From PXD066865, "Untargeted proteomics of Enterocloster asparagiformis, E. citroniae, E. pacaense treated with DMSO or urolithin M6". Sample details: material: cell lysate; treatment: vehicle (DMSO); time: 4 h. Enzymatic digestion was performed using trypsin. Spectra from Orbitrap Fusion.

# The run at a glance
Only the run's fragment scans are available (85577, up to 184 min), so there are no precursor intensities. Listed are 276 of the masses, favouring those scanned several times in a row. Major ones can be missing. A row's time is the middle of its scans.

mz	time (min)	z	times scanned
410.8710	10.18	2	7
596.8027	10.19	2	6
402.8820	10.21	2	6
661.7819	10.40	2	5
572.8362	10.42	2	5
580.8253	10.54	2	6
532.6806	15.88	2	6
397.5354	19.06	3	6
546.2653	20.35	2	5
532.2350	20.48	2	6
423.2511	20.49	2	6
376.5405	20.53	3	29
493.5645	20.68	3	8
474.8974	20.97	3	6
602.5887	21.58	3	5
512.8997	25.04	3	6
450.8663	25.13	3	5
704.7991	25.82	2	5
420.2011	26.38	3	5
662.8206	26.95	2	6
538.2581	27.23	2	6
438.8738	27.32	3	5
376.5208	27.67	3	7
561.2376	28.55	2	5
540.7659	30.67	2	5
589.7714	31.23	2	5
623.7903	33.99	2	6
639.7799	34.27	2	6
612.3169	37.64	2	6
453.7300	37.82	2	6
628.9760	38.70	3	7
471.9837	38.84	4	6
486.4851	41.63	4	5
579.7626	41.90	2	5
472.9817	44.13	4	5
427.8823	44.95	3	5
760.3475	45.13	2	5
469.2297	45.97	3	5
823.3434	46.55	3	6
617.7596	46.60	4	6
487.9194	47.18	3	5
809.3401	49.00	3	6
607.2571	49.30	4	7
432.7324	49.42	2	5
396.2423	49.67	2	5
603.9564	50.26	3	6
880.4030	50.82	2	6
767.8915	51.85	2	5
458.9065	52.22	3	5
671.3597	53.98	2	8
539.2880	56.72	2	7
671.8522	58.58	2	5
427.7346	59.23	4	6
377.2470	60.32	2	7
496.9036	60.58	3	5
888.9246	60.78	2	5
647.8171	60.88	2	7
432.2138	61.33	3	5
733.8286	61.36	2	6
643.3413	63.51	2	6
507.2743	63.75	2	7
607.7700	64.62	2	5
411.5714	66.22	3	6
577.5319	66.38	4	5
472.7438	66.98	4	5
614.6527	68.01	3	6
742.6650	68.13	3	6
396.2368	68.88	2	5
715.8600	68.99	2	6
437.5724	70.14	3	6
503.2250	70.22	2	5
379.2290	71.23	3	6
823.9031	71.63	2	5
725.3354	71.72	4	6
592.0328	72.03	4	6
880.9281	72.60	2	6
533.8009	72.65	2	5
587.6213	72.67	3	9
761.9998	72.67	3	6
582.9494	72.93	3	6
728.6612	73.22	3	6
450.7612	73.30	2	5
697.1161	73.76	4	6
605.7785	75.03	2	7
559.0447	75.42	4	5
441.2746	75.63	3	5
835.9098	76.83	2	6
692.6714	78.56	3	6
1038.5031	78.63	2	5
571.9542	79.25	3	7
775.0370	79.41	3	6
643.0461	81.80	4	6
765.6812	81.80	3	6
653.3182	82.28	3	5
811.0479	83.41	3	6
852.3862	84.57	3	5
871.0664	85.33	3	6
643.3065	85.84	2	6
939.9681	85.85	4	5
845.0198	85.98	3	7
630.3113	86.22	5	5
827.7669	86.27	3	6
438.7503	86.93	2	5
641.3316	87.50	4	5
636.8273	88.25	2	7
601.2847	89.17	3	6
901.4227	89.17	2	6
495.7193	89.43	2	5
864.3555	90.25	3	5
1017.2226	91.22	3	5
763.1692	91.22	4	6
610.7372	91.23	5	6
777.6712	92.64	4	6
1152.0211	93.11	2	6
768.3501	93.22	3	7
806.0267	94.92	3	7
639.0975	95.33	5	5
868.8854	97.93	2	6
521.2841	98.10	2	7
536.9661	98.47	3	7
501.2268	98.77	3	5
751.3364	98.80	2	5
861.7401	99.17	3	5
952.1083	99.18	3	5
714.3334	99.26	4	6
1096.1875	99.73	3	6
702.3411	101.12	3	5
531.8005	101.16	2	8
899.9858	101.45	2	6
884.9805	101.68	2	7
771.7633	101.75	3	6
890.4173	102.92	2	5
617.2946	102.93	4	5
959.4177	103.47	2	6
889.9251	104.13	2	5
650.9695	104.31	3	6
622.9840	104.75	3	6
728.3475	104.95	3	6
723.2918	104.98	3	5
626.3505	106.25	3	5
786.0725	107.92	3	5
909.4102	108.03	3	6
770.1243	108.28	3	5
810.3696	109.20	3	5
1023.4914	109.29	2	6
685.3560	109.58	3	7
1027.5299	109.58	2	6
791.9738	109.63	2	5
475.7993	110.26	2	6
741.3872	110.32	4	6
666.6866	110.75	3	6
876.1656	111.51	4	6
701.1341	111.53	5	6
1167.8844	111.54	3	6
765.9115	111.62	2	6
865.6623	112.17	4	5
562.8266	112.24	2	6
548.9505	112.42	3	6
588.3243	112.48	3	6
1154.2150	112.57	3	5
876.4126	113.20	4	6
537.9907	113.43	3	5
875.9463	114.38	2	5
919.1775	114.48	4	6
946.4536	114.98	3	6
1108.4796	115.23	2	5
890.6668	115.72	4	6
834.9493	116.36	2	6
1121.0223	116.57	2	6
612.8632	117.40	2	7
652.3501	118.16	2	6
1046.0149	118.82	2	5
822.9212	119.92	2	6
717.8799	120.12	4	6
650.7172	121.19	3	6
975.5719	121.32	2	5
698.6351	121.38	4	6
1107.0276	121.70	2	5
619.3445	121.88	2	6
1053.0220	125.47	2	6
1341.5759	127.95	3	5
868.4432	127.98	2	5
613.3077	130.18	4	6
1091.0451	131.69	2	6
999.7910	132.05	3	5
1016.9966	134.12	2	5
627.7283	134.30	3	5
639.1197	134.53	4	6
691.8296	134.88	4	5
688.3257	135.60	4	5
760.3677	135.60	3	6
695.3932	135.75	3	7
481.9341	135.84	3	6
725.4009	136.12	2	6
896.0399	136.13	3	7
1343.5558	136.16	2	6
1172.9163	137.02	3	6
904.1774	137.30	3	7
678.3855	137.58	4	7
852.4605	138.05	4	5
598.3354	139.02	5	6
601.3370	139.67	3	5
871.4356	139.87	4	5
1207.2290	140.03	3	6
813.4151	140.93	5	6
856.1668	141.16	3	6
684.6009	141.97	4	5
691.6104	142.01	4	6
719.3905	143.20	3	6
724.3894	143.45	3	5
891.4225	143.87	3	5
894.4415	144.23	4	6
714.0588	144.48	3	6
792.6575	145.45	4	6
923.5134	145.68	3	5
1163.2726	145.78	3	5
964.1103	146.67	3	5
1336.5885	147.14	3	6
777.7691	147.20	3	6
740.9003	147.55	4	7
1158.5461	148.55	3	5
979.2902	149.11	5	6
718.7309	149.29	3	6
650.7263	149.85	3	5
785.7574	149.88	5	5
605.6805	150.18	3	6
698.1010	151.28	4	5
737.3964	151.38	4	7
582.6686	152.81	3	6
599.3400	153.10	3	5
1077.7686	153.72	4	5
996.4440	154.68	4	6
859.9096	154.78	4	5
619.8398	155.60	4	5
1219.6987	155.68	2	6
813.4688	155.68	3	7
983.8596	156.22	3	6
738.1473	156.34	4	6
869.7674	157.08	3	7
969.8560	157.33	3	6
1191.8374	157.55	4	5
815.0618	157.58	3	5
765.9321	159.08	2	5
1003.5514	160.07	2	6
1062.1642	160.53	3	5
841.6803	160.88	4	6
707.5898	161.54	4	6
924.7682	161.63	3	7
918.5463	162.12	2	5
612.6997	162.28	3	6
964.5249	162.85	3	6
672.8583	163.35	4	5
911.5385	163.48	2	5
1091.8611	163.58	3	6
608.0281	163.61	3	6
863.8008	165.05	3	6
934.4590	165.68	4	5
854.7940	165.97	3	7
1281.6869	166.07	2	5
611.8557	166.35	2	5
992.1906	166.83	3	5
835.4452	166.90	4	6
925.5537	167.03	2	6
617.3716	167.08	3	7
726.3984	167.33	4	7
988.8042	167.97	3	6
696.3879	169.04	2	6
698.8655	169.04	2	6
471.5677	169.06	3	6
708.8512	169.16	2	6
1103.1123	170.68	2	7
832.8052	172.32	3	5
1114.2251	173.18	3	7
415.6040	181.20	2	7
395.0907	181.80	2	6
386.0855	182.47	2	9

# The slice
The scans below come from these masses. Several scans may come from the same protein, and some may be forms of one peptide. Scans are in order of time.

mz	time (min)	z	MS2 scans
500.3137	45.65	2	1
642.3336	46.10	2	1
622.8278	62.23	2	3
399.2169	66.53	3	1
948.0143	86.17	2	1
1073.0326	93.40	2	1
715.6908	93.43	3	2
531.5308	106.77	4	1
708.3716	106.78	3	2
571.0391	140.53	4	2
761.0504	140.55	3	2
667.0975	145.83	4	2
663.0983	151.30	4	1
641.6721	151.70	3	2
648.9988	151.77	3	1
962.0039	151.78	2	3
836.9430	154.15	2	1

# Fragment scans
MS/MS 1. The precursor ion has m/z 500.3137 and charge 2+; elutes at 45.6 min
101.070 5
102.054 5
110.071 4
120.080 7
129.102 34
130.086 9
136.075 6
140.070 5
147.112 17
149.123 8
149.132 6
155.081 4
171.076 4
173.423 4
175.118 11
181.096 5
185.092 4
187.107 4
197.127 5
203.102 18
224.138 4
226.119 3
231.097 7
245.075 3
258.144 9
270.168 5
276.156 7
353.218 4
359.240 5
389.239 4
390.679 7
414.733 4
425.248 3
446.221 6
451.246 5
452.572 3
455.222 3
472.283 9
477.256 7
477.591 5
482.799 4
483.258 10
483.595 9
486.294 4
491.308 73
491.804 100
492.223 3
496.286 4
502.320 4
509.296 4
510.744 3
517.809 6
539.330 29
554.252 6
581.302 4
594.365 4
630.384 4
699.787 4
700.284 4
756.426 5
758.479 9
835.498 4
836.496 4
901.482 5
Peptide candidates:
  QLKQILEK, probability 98%
Source protein: DNA-directed RNA polymerase subunit beta' (rpoC, A0AA41K4W1, Enterocloster citroniae)
Marked peaks:
a1 101.070
immonium E 102.054
y1-H2O 129.102
y1-NH3 130.086
y1 147.112
b2-H2O 224.138
y2-H2O 258.144
y2 276.156
b3-NH3 353.218
y3 389.239
p-H2O++ 491.308
p-NH3++ 491.804
y4 502.320
b5-NH3 594.365
y5 630.384
y6 758.479
b7-H2O 835.498
b7-NH3 836.496

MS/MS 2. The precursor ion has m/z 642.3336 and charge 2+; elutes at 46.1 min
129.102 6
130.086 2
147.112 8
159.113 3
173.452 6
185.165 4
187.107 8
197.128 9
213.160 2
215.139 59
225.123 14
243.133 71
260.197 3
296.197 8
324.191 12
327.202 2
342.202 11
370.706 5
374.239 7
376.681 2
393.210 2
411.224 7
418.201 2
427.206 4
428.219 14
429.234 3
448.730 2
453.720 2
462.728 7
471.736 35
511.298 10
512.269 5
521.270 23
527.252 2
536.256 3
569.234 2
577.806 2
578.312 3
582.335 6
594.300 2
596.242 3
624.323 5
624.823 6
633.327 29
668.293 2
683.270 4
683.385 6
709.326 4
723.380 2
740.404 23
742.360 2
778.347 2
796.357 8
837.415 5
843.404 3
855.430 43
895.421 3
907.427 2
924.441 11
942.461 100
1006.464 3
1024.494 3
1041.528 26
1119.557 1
Peptide candidates:
  ELVSN[Deamidated]GTAHNIK, probability 99%
Source protein: DNA-directed RNA polymerase subunit beta' (rpoC, A0AA41K4W1, Enterocloster citroniae)
Marked peaks:
y1-H2O 129.102
y1-NH3 130.086
y1 147.112
int VS-CO 159.113
int LV-CO 185.165
int VS 187.107
int LV 213.160
a2 215.139
b2-H2O 225.123
b2 243.133
y2 260.197
b3-H2O 324.191
b3 342.202
y7++ 370.706
y3 374.239
b4-H2O 411.224
y8++ 428.219
b4 429.234
y9-H2O++ 462.728
y9++ 471.736
y4 511.298
y10-H2O++ 512.269
y10++ 521.270
y11++ 577.806
y5 582.335
p-H2O++ 633.327
y6 683.385
y7-NH3 723.380
y7 740.404
y8-H2O 837.415
y8 855.430
y9 942.461
b10-H2O 1006.464
y10 1041.528

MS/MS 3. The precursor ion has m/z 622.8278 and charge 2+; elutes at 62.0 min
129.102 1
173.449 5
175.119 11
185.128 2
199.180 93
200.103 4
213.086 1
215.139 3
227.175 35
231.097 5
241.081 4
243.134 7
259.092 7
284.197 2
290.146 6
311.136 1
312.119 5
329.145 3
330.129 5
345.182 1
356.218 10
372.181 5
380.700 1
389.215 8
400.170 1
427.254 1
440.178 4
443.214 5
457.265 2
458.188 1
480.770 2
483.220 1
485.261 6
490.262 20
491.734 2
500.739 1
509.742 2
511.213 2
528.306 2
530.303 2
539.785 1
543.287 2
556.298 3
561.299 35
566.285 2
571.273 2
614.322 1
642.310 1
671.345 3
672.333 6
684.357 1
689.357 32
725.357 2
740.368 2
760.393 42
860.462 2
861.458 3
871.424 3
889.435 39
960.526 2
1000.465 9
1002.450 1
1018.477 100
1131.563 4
Peptide candidates:
  LIEEAQATVDR, probability 99%
Source protein: DNA-directed RNA polymerase subunit beta' (rpoC, A0AA41K4W1, Enterocloster citroniae)
Marked peaks:
y1 175.119
a2 199.180
int AQ 200.103
int IE-CO 215.139
b2 227.175
int EE-CO 231.097
int EE-H2O 241.081
int IE 243.134
int EE 259.092
y2 290.146
int EAQ-H2O 311.136
int EEA-H2O 312.119
int EAQ 329.145
int EEA 330.129
y6++ 345.182
b3 356.218
y7++ 380.700
y3 389.215
int IEEA 443.214
a4 457.265
int EEAQ 458.188
b4 485.261
y4 490.262
y9-H2O++ 500.739
y9++ 509.742
a5 528.306
y5-H2O 543.287
b5 556.298
y5 561.299
y10++ 566.285
y6-H2O 671.345
y6-NH3 672.333
b6 684.357
y6 689.357
y7 760.393
y8-H2O 871.424
y8 889.435
y9-H2O 1000.465
y9 1018.477
y10 1131.563

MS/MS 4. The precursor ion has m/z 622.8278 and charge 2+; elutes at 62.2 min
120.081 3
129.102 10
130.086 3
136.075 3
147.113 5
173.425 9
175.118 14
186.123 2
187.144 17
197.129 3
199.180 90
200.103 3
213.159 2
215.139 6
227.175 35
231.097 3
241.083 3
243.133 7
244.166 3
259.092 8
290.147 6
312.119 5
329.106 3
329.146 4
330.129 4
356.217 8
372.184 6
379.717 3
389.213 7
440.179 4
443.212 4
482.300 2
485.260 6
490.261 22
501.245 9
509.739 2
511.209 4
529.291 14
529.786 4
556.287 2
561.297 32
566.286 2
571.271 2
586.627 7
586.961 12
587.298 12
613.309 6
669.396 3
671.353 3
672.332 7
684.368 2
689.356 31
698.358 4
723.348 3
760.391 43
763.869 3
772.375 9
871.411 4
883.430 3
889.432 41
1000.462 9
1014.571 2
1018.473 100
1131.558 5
Same precursor as scan 3 and at about the same time. The peaks in common include that scan's y5, y6, y7, y8, y9, y9++, y10 and y10++.
Peptide candidates:
  LIEEAQATVDR, probability 99%
Source protein: DNA-directed RNA polymerase subunit beta' (rpoC, A0AA41K4W1, Enterocloster citroniae)
Marked peaks:
y1 175.118
a2 199.180
int AQ 200.103
int IE-CO 215.139
b2 227.175
int EE-CO 231.097
int EE-H2O 241.083
int IE 243.133
int EE 259.092
y2 290.147
int EEA-H2O 312.119
int EAQ 329.146
int EEA 330.129
b3 356.217
y3-NH3 372.184
y3 389.213
int IEEA 443.212
b4 485.260
y4 490.261
y9++ 509.739
b5 556.287
y5 561.297
y10++ 566.286
y6-H2O 671.353
y6-NH3 672.332
y6 689.356
y7 760.391
y8-H2O 871.411
y8 889.432
y9-H2O 1000.462
y9 1018.473
y10 1131.558

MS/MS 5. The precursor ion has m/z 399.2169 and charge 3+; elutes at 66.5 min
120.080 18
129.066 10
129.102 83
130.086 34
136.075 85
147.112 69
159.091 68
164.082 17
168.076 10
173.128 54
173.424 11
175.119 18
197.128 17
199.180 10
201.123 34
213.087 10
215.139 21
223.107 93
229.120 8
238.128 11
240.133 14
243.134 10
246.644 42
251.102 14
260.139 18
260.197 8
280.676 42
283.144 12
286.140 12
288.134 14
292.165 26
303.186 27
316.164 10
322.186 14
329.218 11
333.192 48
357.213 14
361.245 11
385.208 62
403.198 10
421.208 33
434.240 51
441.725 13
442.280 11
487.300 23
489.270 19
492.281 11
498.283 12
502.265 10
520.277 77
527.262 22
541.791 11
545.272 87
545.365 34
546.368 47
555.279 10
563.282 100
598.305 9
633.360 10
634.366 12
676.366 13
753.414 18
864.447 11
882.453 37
Peptide candidates:
  YKEVIETWK, probability 99%
Source protein: DNA-directed RNA polymerase subunit beta' (rpoC, A0AA41K4W1, Enterocloster citroniae)
Marked peaks:
y1-H2O 129.102
y1-NH3 130.086
immonium Y 136.075
y1 147.112
immonium W 159.091
int EV-CO 201.123
int IE-CO 215.139
int EV 229.120
int IE 243.134
int TW-CO 260.139
int TW 288.134
b2 292.165
y2-NH3 316.164
y2 333.192
int KEV 357.213
b3-H2O 403.198
b3 421.208
y3 434.240
a4 492.281
b4-H2O 502.265
b4 520.277
y4-H2O 545.272
y4 563.282
b5 633.360
y5 676.366

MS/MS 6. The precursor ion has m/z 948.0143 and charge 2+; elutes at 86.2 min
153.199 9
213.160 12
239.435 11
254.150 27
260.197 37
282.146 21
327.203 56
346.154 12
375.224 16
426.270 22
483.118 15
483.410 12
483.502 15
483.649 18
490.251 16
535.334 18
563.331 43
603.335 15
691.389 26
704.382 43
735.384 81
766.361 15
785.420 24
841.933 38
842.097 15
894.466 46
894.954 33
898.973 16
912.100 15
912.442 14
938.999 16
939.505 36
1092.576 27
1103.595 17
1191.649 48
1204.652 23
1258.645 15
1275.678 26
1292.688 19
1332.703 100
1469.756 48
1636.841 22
Peptide candidates:
  VINVHGATQTAVTLDDIK, probability 99%
Source protein: DNA-directed RNA polymerase subunit beta' (rpoC, A0AA41K4W1, Enterocloster citroniae)
Marked peaks:
b2 213.160
y2 260.197
b3 327.203
y3 375.224
b4 426.270
y4 490.251
a5 535.334
b5 563.331
y5 603.335
b7 691.389
y6 704.382
y14++ 735.384
y16++ 841.933
p-NH3++ 939.505
b11 1092.576
y10 1103.595
b12 1191.649
y11 1204.652
y12-NH3 1258.645
y12 1275.678
b13 1292.688
y13 1332.703
y14 1469.756

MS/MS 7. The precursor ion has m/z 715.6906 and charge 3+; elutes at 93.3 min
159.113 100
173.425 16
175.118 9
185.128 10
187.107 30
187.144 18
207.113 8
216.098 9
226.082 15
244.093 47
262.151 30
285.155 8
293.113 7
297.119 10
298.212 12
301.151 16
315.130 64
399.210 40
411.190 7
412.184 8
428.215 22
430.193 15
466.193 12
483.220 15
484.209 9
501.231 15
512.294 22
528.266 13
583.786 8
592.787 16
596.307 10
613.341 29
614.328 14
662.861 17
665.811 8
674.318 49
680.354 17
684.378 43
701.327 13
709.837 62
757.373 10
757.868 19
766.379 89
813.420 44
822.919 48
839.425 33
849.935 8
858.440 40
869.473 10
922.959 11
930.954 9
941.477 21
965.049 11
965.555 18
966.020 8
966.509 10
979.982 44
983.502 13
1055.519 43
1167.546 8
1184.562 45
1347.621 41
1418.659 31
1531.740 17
Peptide candidates:
  SVNEAILAYENQEATLHSR, probability 99%
Source protein: DNA-directed RNA polymerase subunit beta' (rpoC, A0AA41K4W1, Enterocloster citroniae)
Marked peaks:
a2 159.113
y1 175.118
int AI 185.128
b2 187.107
int NE-CO 216.098
int NE-H2O 226.082
int NE 244.093
y2 262.151
int YE 293.113
int NEA-H2O 297.119
int AIL 298.212
b3 301.151
int NEA 315.130
y3 399.210
b4-H2O 412.184
int NEAI 428.215
b4 430.193
b5-H2O 483.220
b5-NH3 484.209
b5 501.231
y4 512.294
y9++ 528.266
y10-H2O++ 583.786
y10++ 592.787
b6-H2O 596.307
y5 613.341
y11-NH3++ 665.811
y11++ 674.318
y6 684.378
y12-NH3++ 701.327
y12++ 709.837
y13-H2O++ 757.373
y13-NH3++ 757.868
y13++ 766.379
y7 813.420
y14++ 822.919
y15++ 858.440
y16++ 922.959
y8 941.477
y17++ 979.982
y9 1055.519
y10-NH3 1167.546
y10 1184.562
y11 1347.621
y12 1418.659
y13 1531.740

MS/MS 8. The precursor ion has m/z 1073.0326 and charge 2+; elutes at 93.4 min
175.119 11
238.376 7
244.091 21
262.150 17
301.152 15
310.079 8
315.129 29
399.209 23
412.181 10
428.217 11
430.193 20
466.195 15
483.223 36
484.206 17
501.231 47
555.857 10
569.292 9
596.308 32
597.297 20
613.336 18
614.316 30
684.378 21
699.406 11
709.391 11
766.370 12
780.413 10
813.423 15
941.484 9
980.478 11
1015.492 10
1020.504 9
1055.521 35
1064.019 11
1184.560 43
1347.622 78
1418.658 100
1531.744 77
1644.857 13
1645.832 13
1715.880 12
Same neutral mass as scan 7, at another charge and at about the same time. Recurring here: that scan's y7, y8, y9, y10, y11, y12, y13 and y13++.
Peptide candidates:
  SVNEAILAYENQEATLHSR, probability 99%
Source protein: DNA-directed RNA polymerase subunit beta' (rpoC, A0AA41K4W1, Enterocloster citroniae)
Marked peaks:
y1 175.119
int NE 244.091
y2 262.150
b3 301.152
int NEA 315.129
y3 399.209
b4-H2O 412.181
int NEAI 428.217
b4 430.193
b5-H2O 483.223
b5-NH3 484.206
b5 501.231
b6-H2O 596.308
b6-NH3 597.297
y5 613.336
b6 614.316
y6 684.378
b7-H2O 709.391
y13++ 766.370
b8-H2O 780.413
y7 813.423
y8 941.484
y18-H2O++ 1020.504
y9 1055.521
p-H2O++ 1064.019
y10 1184.560
y11 1347.622
y12 1418.658
y13 1531.744
y14 1644.857
y15 1715.880

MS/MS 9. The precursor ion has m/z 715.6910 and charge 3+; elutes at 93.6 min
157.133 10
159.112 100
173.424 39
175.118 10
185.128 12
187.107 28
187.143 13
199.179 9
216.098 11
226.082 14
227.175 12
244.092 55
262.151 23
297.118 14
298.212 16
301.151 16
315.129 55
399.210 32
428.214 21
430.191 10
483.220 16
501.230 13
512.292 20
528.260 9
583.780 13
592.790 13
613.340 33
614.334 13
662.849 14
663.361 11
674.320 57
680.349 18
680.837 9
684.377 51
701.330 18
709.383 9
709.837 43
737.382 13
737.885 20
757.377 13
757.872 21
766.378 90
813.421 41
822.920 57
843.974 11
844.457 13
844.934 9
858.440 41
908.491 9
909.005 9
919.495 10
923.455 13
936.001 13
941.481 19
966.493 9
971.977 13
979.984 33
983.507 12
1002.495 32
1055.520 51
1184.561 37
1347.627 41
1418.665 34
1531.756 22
Same neutral mass as scan 8, at another charge and at about the same time. Shared peaks include scan 8's y7, y8, y9, y10, y11, y12, y13 and y13++.
Peptide candidates:
  SVNEAILAYENQEATLHSR, probability 99%
Source protein: DNA-directed RNA polymerase subunit beta' (rpoC, A0AA41K4W1, Enterocloster citroniae)
Marked peaks:
int AI-CO 157.133
a2 159.112
y1 175.118
int AI 185.128
b2 187.107
int IL-CO 199.179
int NE-CO 216.098
int NE-H2O 226.082
int IL 227.175
int NE 244.092
y2 262.151
int NEA-H2O 297.118
int AIL 298.212
b3 301.151
int NEA 315.129
y3 399.210
int NEAI 428.214
b4 430.191
b5-H2O 483.220
b5 501.230
y4 512.292
y9++ 528.260
y10-H2O++ 583.780
y10++ 592.790
y5 613.340
y11++ 674.320
y6 684.377
y12-NH3++ 701.330
b7-H2O 709.383
y12++ 709.837
y13-H2O++ 757.377
y13-NH3++ 757.872
y13++ 766.378
y7 813.421
y14++ 822.920
y15++ 858.440
y8 941.481
y17++ 979.984
y9 1055.520
y10 1184.561
y11 1347.627
y12 1418.665
y13 1531.756

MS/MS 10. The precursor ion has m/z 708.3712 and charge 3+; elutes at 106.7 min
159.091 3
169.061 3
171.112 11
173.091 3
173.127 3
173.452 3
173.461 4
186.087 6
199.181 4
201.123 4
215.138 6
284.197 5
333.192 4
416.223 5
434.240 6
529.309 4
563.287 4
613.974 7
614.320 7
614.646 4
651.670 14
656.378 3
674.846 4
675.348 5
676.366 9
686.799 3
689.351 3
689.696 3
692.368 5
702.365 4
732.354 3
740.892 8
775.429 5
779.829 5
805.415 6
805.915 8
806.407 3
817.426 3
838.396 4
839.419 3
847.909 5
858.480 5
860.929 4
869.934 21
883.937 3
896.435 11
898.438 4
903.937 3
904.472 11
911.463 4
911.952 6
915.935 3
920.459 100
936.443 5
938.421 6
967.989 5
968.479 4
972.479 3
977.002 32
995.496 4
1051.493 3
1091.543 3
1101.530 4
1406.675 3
Against scan 5, this peptide measures about 927.46 Da heavier. The peaks in common include scan 5's y2, y3, y4 and y5.
Peptide candidates:
  GLITEEERYKEVIETWK, probability 99%
Source protein: DNA-directed RNA polymerase subunit beta' (rpoC, A0AA41K4W1, Enterocloster citroniae)
Marked peaks:
immonium W 159.091
b2 171.112
int IT 215.138
b3 284.197
y2 333.192
y3 434.240
y4 563.287
y14+++ 613.974
y15+++ 651.670
b11++ 674.846
b11++ isotope 675.348
y5 676.366
p-H2O+++ 702.365
y11++ 740.892
y6 775.429
y12++ 805.415
y12++ isotope 805.915
y13-H2O++ 860.929
y13++ 869.934
y7 904.472
y14-NH3++ 911.952
y14++ 920.459
y15-H2O++ 967.989
y15-NH3++ 968.479
y15++ 977.002
b9 1091.543

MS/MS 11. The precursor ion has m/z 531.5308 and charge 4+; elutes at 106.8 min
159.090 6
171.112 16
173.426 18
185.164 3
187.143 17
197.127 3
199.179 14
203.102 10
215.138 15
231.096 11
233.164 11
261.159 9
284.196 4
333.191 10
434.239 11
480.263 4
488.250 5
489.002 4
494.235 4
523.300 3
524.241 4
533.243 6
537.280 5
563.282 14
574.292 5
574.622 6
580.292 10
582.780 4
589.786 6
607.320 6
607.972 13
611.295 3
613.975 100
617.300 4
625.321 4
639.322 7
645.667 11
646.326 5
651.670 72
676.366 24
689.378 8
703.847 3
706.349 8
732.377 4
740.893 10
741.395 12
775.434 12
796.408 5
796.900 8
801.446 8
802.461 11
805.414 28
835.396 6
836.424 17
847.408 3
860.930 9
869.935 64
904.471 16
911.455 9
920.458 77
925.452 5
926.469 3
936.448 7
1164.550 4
The same neutral mass as scan 10, in a different charge state and at about the same time. The peaks in common include scan 10's y6, y7, y11++, y12++, y13++, y14++, y14+++ and y15+++.
Peptide candidates:
  GLITEEERYKEVIETWK, probability 99%
Source protein: DNA-directed RNA polymerase subunit beta' (rpoC, A0AA41K4W1, Enterocloster citroniae)
Marked peaks:
immonium W 159.090
b2 171.112
int IT-CO 187.143
int IT-H2O 197.127
int TE-CO 203.102
int IT 215.138
int TE 231.096
b3 284.196
y2 333.191
y3 434.239
y15++++ 489.002
y12+++ 537.280
y4 563.282
y13+++ 580.292
y14+++ 613.975
b6-H2O 625.321
y15+++ 651.670
y5 676.366
y11-NH3++ 732.377
y11++ 740.893
y11++ isotope 741.395
y6 775.434
y12-H2O++ 796.408
y12-NH3++ 796.900
y12++ 805.414
b14-H2O++ 836.424
y13-H2O++ 860.930
y13++ 869.935
y7 904.471
y14++ 920.458

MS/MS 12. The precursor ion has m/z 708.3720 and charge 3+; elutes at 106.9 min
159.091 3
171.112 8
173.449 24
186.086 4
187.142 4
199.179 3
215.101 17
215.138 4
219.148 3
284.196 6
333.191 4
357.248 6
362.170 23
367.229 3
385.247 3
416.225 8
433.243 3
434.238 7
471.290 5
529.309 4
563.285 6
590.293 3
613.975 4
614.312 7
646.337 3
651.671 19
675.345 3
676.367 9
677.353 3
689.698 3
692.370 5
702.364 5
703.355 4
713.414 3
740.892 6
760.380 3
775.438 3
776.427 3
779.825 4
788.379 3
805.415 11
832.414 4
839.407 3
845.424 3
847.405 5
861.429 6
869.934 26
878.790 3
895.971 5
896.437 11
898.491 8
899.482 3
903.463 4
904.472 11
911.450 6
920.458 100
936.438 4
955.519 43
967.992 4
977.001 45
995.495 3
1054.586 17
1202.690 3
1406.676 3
Same neutral mass as scan 11, in a different charge state and at about the same time. Shared peaks include scan 11's y6, y7, y11++, y12++, y13++, y14++, y14+++ and y15+++.
Peptide candidates:
  GLITEEERYKEVIETWK, probability 99%
Source protein: DNA-directed RNA polymerase subunit beta' (rpoC, A0AA41K4W1, Enterocloster citroniae)
Marked peaks:
immonium W 159.091
b2 171.112
int IT-CO 187.142
int IT 215.138
b3 284.196
y2 333.191
a4 357.248
b4-H2O 367.229
b4 385.247
y3-H2O 416.225
y3 434.238
y4 563.285
y14+++ 613.975
y14+++ isotope 614.312
y15+++ 651.671
y5 676.367
p-H2O+++ 702.364
y11++ 740.892
y6 775.438
y12++ 805.415
b14++ 845.424
y13-NH3++ 861.429
y13++ 869.934
b15++ 895.971
y7 904.472
b8-NH3 911.450
y14++ 920.458
y15-H2O++ 967.992
y15++ 977.001

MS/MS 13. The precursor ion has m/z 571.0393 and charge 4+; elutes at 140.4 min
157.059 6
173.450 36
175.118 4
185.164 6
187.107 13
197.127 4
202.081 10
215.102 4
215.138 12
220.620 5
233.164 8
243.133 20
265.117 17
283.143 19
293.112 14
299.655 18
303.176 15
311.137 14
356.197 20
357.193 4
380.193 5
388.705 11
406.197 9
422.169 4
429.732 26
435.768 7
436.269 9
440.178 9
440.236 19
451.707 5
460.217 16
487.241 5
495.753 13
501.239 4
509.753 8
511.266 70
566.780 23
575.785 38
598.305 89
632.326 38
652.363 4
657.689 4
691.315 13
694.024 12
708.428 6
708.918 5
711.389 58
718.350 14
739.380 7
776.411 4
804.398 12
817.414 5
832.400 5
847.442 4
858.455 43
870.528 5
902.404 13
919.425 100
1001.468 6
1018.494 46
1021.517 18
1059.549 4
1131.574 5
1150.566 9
Peptide candidates:
  SNFREGLDVLEYFISAHGAR, probability 99%
Source protein: DNA-directed RNA polymerase subunit beta' (rpoC, A0AA41K4W1, Enterocloster citroniae)
Marked peaks:
y1 175.118
int DV-CO 187.107
b2 202.081
int DV 215.102
int LE-CO 215.138
y4++ 220.620
int LE 243.133
int EY-CO 265.117
int YF-CO 283.143
int EY 293.112
y6++ 299.655
y3 303.176
int YF 311.137
y7++ 356.197
int LEY 406.197
int EYF-H2O 422.169
y8++ 429.732
int EYF 440.178
y4 440.236
b8-NH3++ 451.707
b8++ 460.217
b4-H2O 487.241
b9-NH3++ 501.239
b9++ 509.753
p-NH3++++ 566.780
y10++ 575.785
y6 598.305
y11++ 632.326
b6 691.315
y18+++ 694.024
y7 711.389
y13++ 739.380
b7 804.398
y8 858.455
b8-NH3 902.404
b8 919.425
b9-NH3 1001.468
b9 1018.494
y9 1021.517
b10 1131.574
y10 1150.566

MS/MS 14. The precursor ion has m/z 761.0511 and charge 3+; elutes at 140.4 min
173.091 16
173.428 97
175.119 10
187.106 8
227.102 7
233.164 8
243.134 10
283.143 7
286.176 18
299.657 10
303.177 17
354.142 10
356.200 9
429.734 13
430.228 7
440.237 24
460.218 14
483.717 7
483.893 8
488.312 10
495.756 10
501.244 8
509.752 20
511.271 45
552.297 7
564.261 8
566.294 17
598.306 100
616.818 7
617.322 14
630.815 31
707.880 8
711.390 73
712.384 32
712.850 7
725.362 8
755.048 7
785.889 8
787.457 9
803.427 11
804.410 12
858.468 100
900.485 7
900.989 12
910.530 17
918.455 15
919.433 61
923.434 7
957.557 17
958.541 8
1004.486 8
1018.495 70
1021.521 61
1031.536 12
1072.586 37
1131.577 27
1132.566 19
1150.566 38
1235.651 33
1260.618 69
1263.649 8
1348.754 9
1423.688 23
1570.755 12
The same neutral mass as scan 13, in a different charge state and at about the same time. Shared peaks include scan 13's y4, y6, y6++, y7, y7++, y8++, y9 and y10.
Peptide candidates:
  SNFREGLDVLEYFISAHGAR, probability 99%
Source protein: DNA-directed RNA polymerase subunit beta' (rpoC, A0AA41K4W1, Enterocloster citroniae)
Marked peaks:
y1 175.119
int LE 243.134
y6++ 299.657
y3 303.177
y7++ 356.200
y8++ 429.734
y4 440.237
b8++ 460.218
b9-NH3++ 501.244
b9++ 509.752
y5 511.271
b10++ 566.294
y6 598.306
b11++ 630.815
y7 711.390
p-H2O+++ 755.048
b8 919.433
y9-NH3 1004.486
b9 1018.495
y9 1021.521
y18-H2O++ 1031.536
b10 1131.577
y10 1150.566
b11 1260.618
y11 1263.649
b12 1423.688
b13 1570.755

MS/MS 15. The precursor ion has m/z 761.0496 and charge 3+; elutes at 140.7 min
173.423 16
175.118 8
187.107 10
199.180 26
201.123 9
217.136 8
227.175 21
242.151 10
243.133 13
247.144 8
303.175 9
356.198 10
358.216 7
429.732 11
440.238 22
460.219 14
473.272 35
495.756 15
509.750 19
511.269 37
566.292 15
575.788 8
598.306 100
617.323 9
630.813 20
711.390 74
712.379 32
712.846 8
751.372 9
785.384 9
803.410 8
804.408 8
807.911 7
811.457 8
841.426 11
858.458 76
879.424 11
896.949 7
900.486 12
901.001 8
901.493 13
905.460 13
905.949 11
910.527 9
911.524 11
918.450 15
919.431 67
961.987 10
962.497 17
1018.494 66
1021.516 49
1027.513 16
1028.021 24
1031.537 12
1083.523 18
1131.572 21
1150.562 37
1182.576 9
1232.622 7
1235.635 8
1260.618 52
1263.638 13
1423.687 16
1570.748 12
Same neutral mass as scan 13, in a different charge state and at about the same time. Shared peaks include scan 13's y6, y7, y7++, y8, y8++, y9, y10 and y10++.
Peptide candidates:
  SNFREGLDVLEYFISAHGAR, probability 99%
Source protein: DNA-directed RNA polymerase subunit beta' (rpoC, A0AA41K4W1, Enterocloster citroniae)
Marked peaks:
y1 175.118
int IS 201.123
int LE 243.133
y3 303.175
y7++ 356.198
y8++ 429.732
y4 440.238
b8++ 460.219
b9++ 509.750
y5 511.269
b10++ 566.292
y10++ 575.788
y6 598.306
b11++ 630.813
y7 711.390
b7 804.408
y8-NH3 841.426
y8 858.458
b8 919.431
b9 1018.494
y9 1021.516
y18-H2O++ 1031.537
b10 1131.572
y10 1150.562
a11 1232.622
b11 1260.618
y11 1263.638
b12 1423.687
b13 1570.748

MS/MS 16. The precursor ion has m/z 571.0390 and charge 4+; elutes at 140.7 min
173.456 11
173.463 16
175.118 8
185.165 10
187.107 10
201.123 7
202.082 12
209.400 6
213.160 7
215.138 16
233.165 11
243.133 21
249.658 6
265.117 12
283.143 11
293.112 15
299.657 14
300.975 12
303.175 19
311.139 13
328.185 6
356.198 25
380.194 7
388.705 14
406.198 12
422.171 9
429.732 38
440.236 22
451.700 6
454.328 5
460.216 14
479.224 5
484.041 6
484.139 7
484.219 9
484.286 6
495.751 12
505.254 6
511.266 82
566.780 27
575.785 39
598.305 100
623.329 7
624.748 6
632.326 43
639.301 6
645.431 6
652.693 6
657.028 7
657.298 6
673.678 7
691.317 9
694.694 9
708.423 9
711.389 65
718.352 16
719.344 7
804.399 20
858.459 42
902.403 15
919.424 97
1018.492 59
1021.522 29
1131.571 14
The same neutral mass as scan 15, at another charge and at about the same time. Recurring here: scan 15's y4, y6, y7, y7++, y8, y8++, y9 and y10++.
Peptide candidates:
  SNFREGLDVLEYFISAHGAR, probability 99%
Source protein: DNA-directed RNA polymerase subunit beta' (rpoC, A0AA41K4W1, Enterocloster citroniae)
Marked peaks:
y1 175.118
int VL-CO 185.165
int IS 201.123
b2 202.082
int VL 213.160
int LE-CO 215.138
int LE 243.133
int EY-CO 265.117
int YF-CO 283.143
int EY 293.112
y6++ 299.657
y3 303.175
int YF 311.139
int LDV 328.185
y7++ 356.198
int LEY 406.198
y8++ 429.732
y4 440.236
b8-NH3++ 451.700
b8++ 460.216
b4 505.254
p-NH3++++ 566.780
y10++ 575.785
y6 598.305
y11++ 632.326
b6 691.317
y7 711.389
b7 804.399
y8 858.459
b8-NH3 902.403
b8 919.424
b9 1018.492
y9 1021.522
b10 1131.571

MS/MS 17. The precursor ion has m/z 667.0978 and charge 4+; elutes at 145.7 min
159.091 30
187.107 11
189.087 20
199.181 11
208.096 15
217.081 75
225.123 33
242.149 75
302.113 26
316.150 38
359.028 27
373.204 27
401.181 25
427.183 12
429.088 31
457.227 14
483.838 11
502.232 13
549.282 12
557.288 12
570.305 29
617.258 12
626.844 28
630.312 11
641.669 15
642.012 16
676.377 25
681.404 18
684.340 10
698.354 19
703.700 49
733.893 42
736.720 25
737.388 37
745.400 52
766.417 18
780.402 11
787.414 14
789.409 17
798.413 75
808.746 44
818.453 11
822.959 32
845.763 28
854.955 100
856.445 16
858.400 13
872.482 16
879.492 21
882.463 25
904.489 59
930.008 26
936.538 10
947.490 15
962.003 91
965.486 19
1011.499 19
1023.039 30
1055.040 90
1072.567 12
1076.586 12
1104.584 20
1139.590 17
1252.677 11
Peptide candidates:
  LQSEVWDVLEDVIKEHPVM[Oxidation]LNR, probability 99%
Source protein: DNA-directed RNA polymerase subunit beta' (rpoC, A0AA41K4W1, Enterocloster citroniae)
Marked peaks:
immonium W 159.091
int SE-CO 189.087
int SE 217.081
b2-NH3 225.123
b2 242.149
int WD 302.113
int SEV 316.150
y6++ 373.204
int VWD 401.181
int DVLE 457.227
int SEVW 502.232
y4 549.282
b5 557.288
y9++ 570.305
y10++ 626.844
y16+++ 641.669
y11++ 676.377
y6-CH4SO 681.404
y17+++ 703.700
y12++ 733.893
y18+++ 736.720
y6 745.400
y13-CH4SO++ 766.417
y13-H2O++ 789.409
y13++ 798.413
y20+++ 808.746
y14-CH4SO++ 822.959
y14++ 854.955
b7 858.400
y7 882.463
y15++ 904.489
y16-CH4SO++ 930.008
y16++ 962.003
y8 1011.499
y17-CH4SO++ 1023.039
y17++ 1055.040
y18++ 1104.584
y9 1139.590
y10 1252.677

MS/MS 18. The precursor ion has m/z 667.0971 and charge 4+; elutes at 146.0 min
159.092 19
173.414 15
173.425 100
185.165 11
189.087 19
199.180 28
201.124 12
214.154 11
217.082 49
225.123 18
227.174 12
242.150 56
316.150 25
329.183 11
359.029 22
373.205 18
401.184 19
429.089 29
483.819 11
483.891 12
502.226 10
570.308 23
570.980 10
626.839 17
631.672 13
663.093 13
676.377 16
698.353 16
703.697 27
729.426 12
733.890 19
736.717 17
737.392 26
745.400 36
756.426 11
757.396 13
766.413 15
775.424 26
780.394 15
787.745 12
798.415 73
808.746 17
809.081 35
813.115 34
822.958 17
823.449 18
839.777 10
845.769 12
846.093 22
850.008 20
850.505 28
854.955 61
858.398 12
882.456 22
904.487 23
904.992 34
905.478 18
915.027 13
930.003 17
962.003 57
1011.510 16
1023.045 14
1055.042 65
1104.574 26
Same precursor as scan 17 and at about the same time. Recurring here: that scan's y14++, y15++, y16++, y17++, y17+++, y18++, y18+++ and y20+++.
Peptide candidates:
  LQSEVWDVLEDVIKEHPVM[Oxidation]LNR, probability 99%
Source protein: DNA-directed RNA polymerase subunit beta' (rpoC, A0AA41K4W1, Enterocloster citroniae)
Marked peaks:
immonium W 159.092
int SE-CO 189.087
a2 214.154
int SE 217.082
b2-NH3 225.123
b2 242.150
int SEV 316.150
b3 329.183
y6++ 373.205
int VWD 401.184
int SEVW 502.226
y9++ 570.308
y10++ 626.839
y11++ 676.377
y17+++ 703.697
y12++ 733.890
y18+++ 736.717
y6 745.400
y13-CH4SO++ 766.413
y13++ 798.415
y20+++ 808.746
y20+++ isotope 809.081
y14-CH4SO++ 822.958
y14++ 854.955
b7 858.398
y7 882.456
y15++ 904.487
y15++ isotope 904.992
y16-CH4SO++ 930.003
y16++ 962.003
y8 1011.510
y17-CH4SO++ 1023.045
y17++ 1055.042
y18++ 1104.574

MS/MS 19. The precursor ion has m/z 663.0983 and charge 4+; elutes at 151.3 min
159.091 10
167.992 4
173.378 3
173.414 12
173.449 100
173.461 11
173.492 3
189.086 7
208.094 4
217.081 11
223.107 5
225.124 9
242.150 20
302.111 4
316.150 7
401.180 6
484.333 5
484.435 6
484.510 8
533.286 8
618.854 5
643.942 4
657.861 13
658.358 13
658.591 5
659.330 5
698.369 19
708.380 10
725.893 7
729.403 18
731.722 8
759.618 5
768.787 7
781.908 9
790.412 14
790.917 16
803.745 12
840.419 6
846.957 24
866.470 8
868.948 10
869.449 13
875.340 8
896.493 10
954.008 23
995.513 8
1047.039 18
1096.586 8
Compared with scan 18, this peptide measures about 16.00 Da lighter. Recurring here: scan 18's b2. Moved by the same mass, divided by the ion's charge: scan 18's y6 to 729.403, y7 to 866.470, y8 to 995.513, y10++ to 618.854, y12++ to 725.893.
Peptide candidates:
  LQSEVWDVLEDVIKEHPVMLNR, probability 99%
Source protein: DNA-directed RNA polymerase subunit beta' (rpoC, A0AA41K4W1, Enterocloster citroniae)
Marked peaks:
immonium W 159.091
int SE-CO 189.086
int SE 217.081
b2-NH3 225.124
b2 242.150
int WD 302.111
int SEV 316.150
int VWD 401.180
y4 533.286
y10++ 618.854
p-H2O++++ 658.591
y17+++ 698.369
y12++ 725.893
y6 729.403
y13-NH3++ 781.908
y13++ 790.412
y13++ isotope 790.917
y14++ 846.957
y7 866.470
y15++ 896.493
y16++ 954.008
y8 995.513
y17++ 1047.039
y18++ 1096.586

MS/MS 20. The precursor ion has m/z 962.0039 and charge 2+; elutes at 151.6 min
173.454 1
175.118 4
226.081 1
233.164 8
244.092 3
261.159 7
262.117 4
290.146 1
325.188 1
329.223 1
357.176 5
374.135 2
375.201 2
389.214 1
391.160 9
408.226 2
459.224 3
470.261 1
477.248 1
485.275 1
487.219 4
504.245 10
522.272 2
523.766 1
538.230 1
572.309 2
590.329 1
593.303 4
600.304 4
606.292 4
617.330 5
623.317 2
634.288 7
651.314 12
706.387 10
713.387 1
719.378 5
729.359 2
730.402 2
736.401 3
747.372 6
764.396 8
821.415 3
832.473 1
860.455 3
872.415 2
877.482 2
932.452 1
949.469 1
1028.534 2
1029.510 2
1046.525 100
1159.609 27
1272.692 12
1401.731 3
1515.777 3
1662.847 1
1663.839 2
Peptide candidates:
  FIFNEIIPQDLGFVDR, probability 99%
Source protein: DNA-directed RNA polymerase subunit beta' (rpoC, A0AA41K4W1, Enterocloster citroniae)
Marked peaks:
y1 175.118
int NE-H2O 226.081
a2 233.164
int NE 244.092
b2 261.159
int FN 262.117
y2 290.146
int NEI 357.176
int IFN 375.201
y3 389.214
int FNE 391.160
b3 408.226
int NEII 470.261
int IFNE 504.245
b4 522.272
y9++ 523.766
y5 593.303
a5 623.317
b5-NH3 634.288
b5 651.314
y6 706.387
a6 736.401
b6-NH3 747.372
b6 764.396
y7 821.415
b7-NH3 860.455
b7 877.482
y8-NH3 932.452
y8 949.469
y9 1046.525
y10 1159.609
y11 1272.692
y12 1401.731
y13 1515.777
y14 1662.847
y14 isotope 1663.839

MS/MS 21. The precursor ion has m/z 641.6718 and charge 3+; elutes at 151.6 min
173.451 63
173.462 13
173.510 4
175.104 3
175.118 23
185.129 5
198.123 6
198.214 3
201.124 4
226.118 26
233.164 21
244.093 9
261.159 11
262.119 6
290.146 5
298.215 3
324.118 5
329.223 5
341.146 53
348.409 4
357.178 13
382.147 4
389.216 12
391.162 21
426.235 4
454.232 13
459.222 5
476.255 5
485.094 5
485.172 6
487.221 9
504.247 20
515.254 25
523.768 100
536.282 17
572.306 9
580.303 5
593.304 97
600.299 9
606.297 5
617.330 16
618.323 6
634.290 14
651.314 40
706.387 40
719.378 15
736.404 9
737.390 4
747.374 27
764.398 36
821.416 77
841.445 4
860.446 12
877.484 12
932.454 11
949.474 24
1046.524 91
The same neutral mass as scan 20, at another charge and at about the same time. The peaks in common include that scan's y2, y3, y5, y6, y7, y8, y9 and y9++.
Peptide candidates:
  FIFNEIIPQDLGFVDR, probability 99%
Source protein: DNA-directed RNA polymerase subunit beta' (rpoC, A0AA41K4W1, Enterocloster citroniae)
Marked peaks:
y1 175.118
int PQ-CO 198.123
int PQ 226.118
a2 233.164
int NE 244.093
b2 261.159
int FN 262.119
y2 290.146
int PQD 341.146
int NEI 357.178
y3 389.216
int FNE 391.162
int IPQD 454.232
int IFNE 504.247
y9-NH3++ 515.254
y9++ 523.768
y4 536.282
y10++ 580.303
y5 593.304
b5-NH3 634.290
b5 651.314
y6 706.387
a6 736.404
b6-NH3 747.374
b6 764.398
y7 821.416
b7 877.484
y8-NH3 932.454
y8 949.474
y9 1046.524

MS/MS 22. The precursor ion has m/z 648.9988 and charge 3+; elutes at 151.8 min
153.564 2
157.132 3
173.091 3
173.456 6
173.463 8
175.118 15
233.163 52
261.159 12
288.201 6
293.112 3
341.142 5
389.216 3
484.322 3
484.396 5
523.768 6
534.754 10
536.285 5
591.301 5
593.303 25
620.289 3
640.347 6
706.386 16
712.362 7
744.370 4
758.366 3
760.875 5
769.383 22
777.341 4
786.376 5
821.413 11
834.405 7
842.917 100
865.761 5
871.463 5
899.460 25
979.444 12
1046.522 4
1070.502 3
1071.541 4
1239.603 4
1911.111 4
Against scan 21, the neutral mass is about 21.98 Da heavier. The peaks in common include scan 21's y1, y3, y4, y5, y6, y7, y9 and y9++. Moved by the same mass: that scan's b6 to 786.376, b7 to 899.460.
Peptide candidates:
  FIFNEIIPQDLGFVDR with a sodium ion in place of a proton (+21.982 Da) (unlocalised), probability 90%
Source protein: DNA-directed RNA polymerase subunit beta' (rpoC, A0AA41K4W1, Enterocloster citroniae)
Marked peaks:
y1 175.118
a2 233.163
b2 261.159
int PQD 341.142
y3 389.216
y9++ 523.768
y4 536.285
y5 593.303
y6 706.386
y12++ 712.362
y13-NH3++ 760.875
y13++ 769.383
b6 786.376
y7 821.413
y14-NH3++ 834.405
y14++ 842.917
a7 871.463
b7 899.460
y9 1046.522
b10 1239.603

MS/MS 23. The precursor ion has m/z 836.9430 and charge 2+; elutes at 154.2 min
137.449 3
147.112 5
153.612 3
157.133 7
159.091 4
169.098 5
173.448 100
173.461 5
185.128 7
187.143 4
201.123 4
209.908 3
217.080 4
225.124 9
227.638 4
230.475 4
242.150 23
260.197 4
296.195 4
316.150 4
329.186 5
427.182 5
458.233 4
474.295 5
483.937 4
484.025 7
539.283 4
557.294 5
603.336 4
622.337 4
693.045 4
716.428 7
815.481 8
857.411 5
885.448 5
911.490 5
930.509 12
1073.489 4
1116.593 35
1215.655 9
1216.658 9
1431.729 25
Peptide candidates:
  LQSEVWDVLEDVIK, probability 99%
Source protein: DNA-directed RNA polymerase subunit beta' (rpoC, A0AA41K4W1, Enterocloster citroniae)
Marked peaks:
y1 147.112
immonium W 159.091
int SE 217.080
b2-NH3 225.124
b2 242.150
y2 260.197
int SEV 316.150
b3 329.186
b4 458.233
y4 474.295
b5-H2O 539.283
b5 557.294
y5 603.336
y6 716.428
y7 815.481
y8 930.509
y9 1116.593
y10 1215.655
y10 isotope 1216.658
y12 1431.729

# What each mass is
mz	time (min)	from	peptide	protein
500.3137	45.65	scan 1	QLKQILEK	rpoC
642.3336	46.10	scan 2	ELVSN[Deamidated]GTAHNIK	rpoC
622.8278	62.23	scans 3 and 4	LIEEAQATVDR	rpoC
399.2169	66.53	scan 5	YKEVIETWK	rpoC
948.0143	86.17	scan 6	VINVHGATQTAVTLDDIK	rpoC
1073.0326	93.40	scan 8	SVNEAILAYENQEATLHSR	rpoC
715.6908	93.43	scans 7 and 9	SVNEAILAYENQEATLHSR	rpoC
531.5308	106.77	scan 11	GLITEEERYKEVIETWK	rpoC
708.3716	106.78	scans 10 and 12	GLITEEERYKEVIETWK	rpoC
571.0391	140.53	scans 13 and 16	SNFREGLDVLEYFISAHGAR	rpoC
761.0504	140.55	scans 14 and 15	SNFREGLDVLEYFISAHGAR	rpoC
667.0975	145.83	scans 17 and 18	LQSEVWDVLEDVIKEHPVM[Oxidation]LNR	rpoC
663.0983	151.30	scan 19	LQSEVWDVLEDVIKEHPVMLNR	rpoC
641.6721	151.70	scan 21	FIFNEIIPQDLGFVDR	rpoC
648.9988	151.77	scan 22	FIFNEIIPQDLGFVDR plus a sodium ion in place of a proton (+21.982 Da), site not determined	rpoC
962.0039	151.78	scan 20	FIFNEIIPQDLGFVDR	rpoC
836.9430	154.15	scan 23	LQSEVWDVLEDVIK	rpoC

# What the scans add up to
- Scans 1, 2, 3, 4, 5, 6, 7, 8, 9, 10, 11, 12, 13, 14, 15, 16, 17, 18, 19, 20, 21, 22 and 23: 11 peptides of DNA-directed RNA polymerase subunit beta' (rpoC, A0AA41K4W1, Enterocloster citroniae). These scans cover residues 381-392, 401-422, 526-544, 570-585, 604-629, 657-667, 675-691 and 750-769 of its 1231 residues.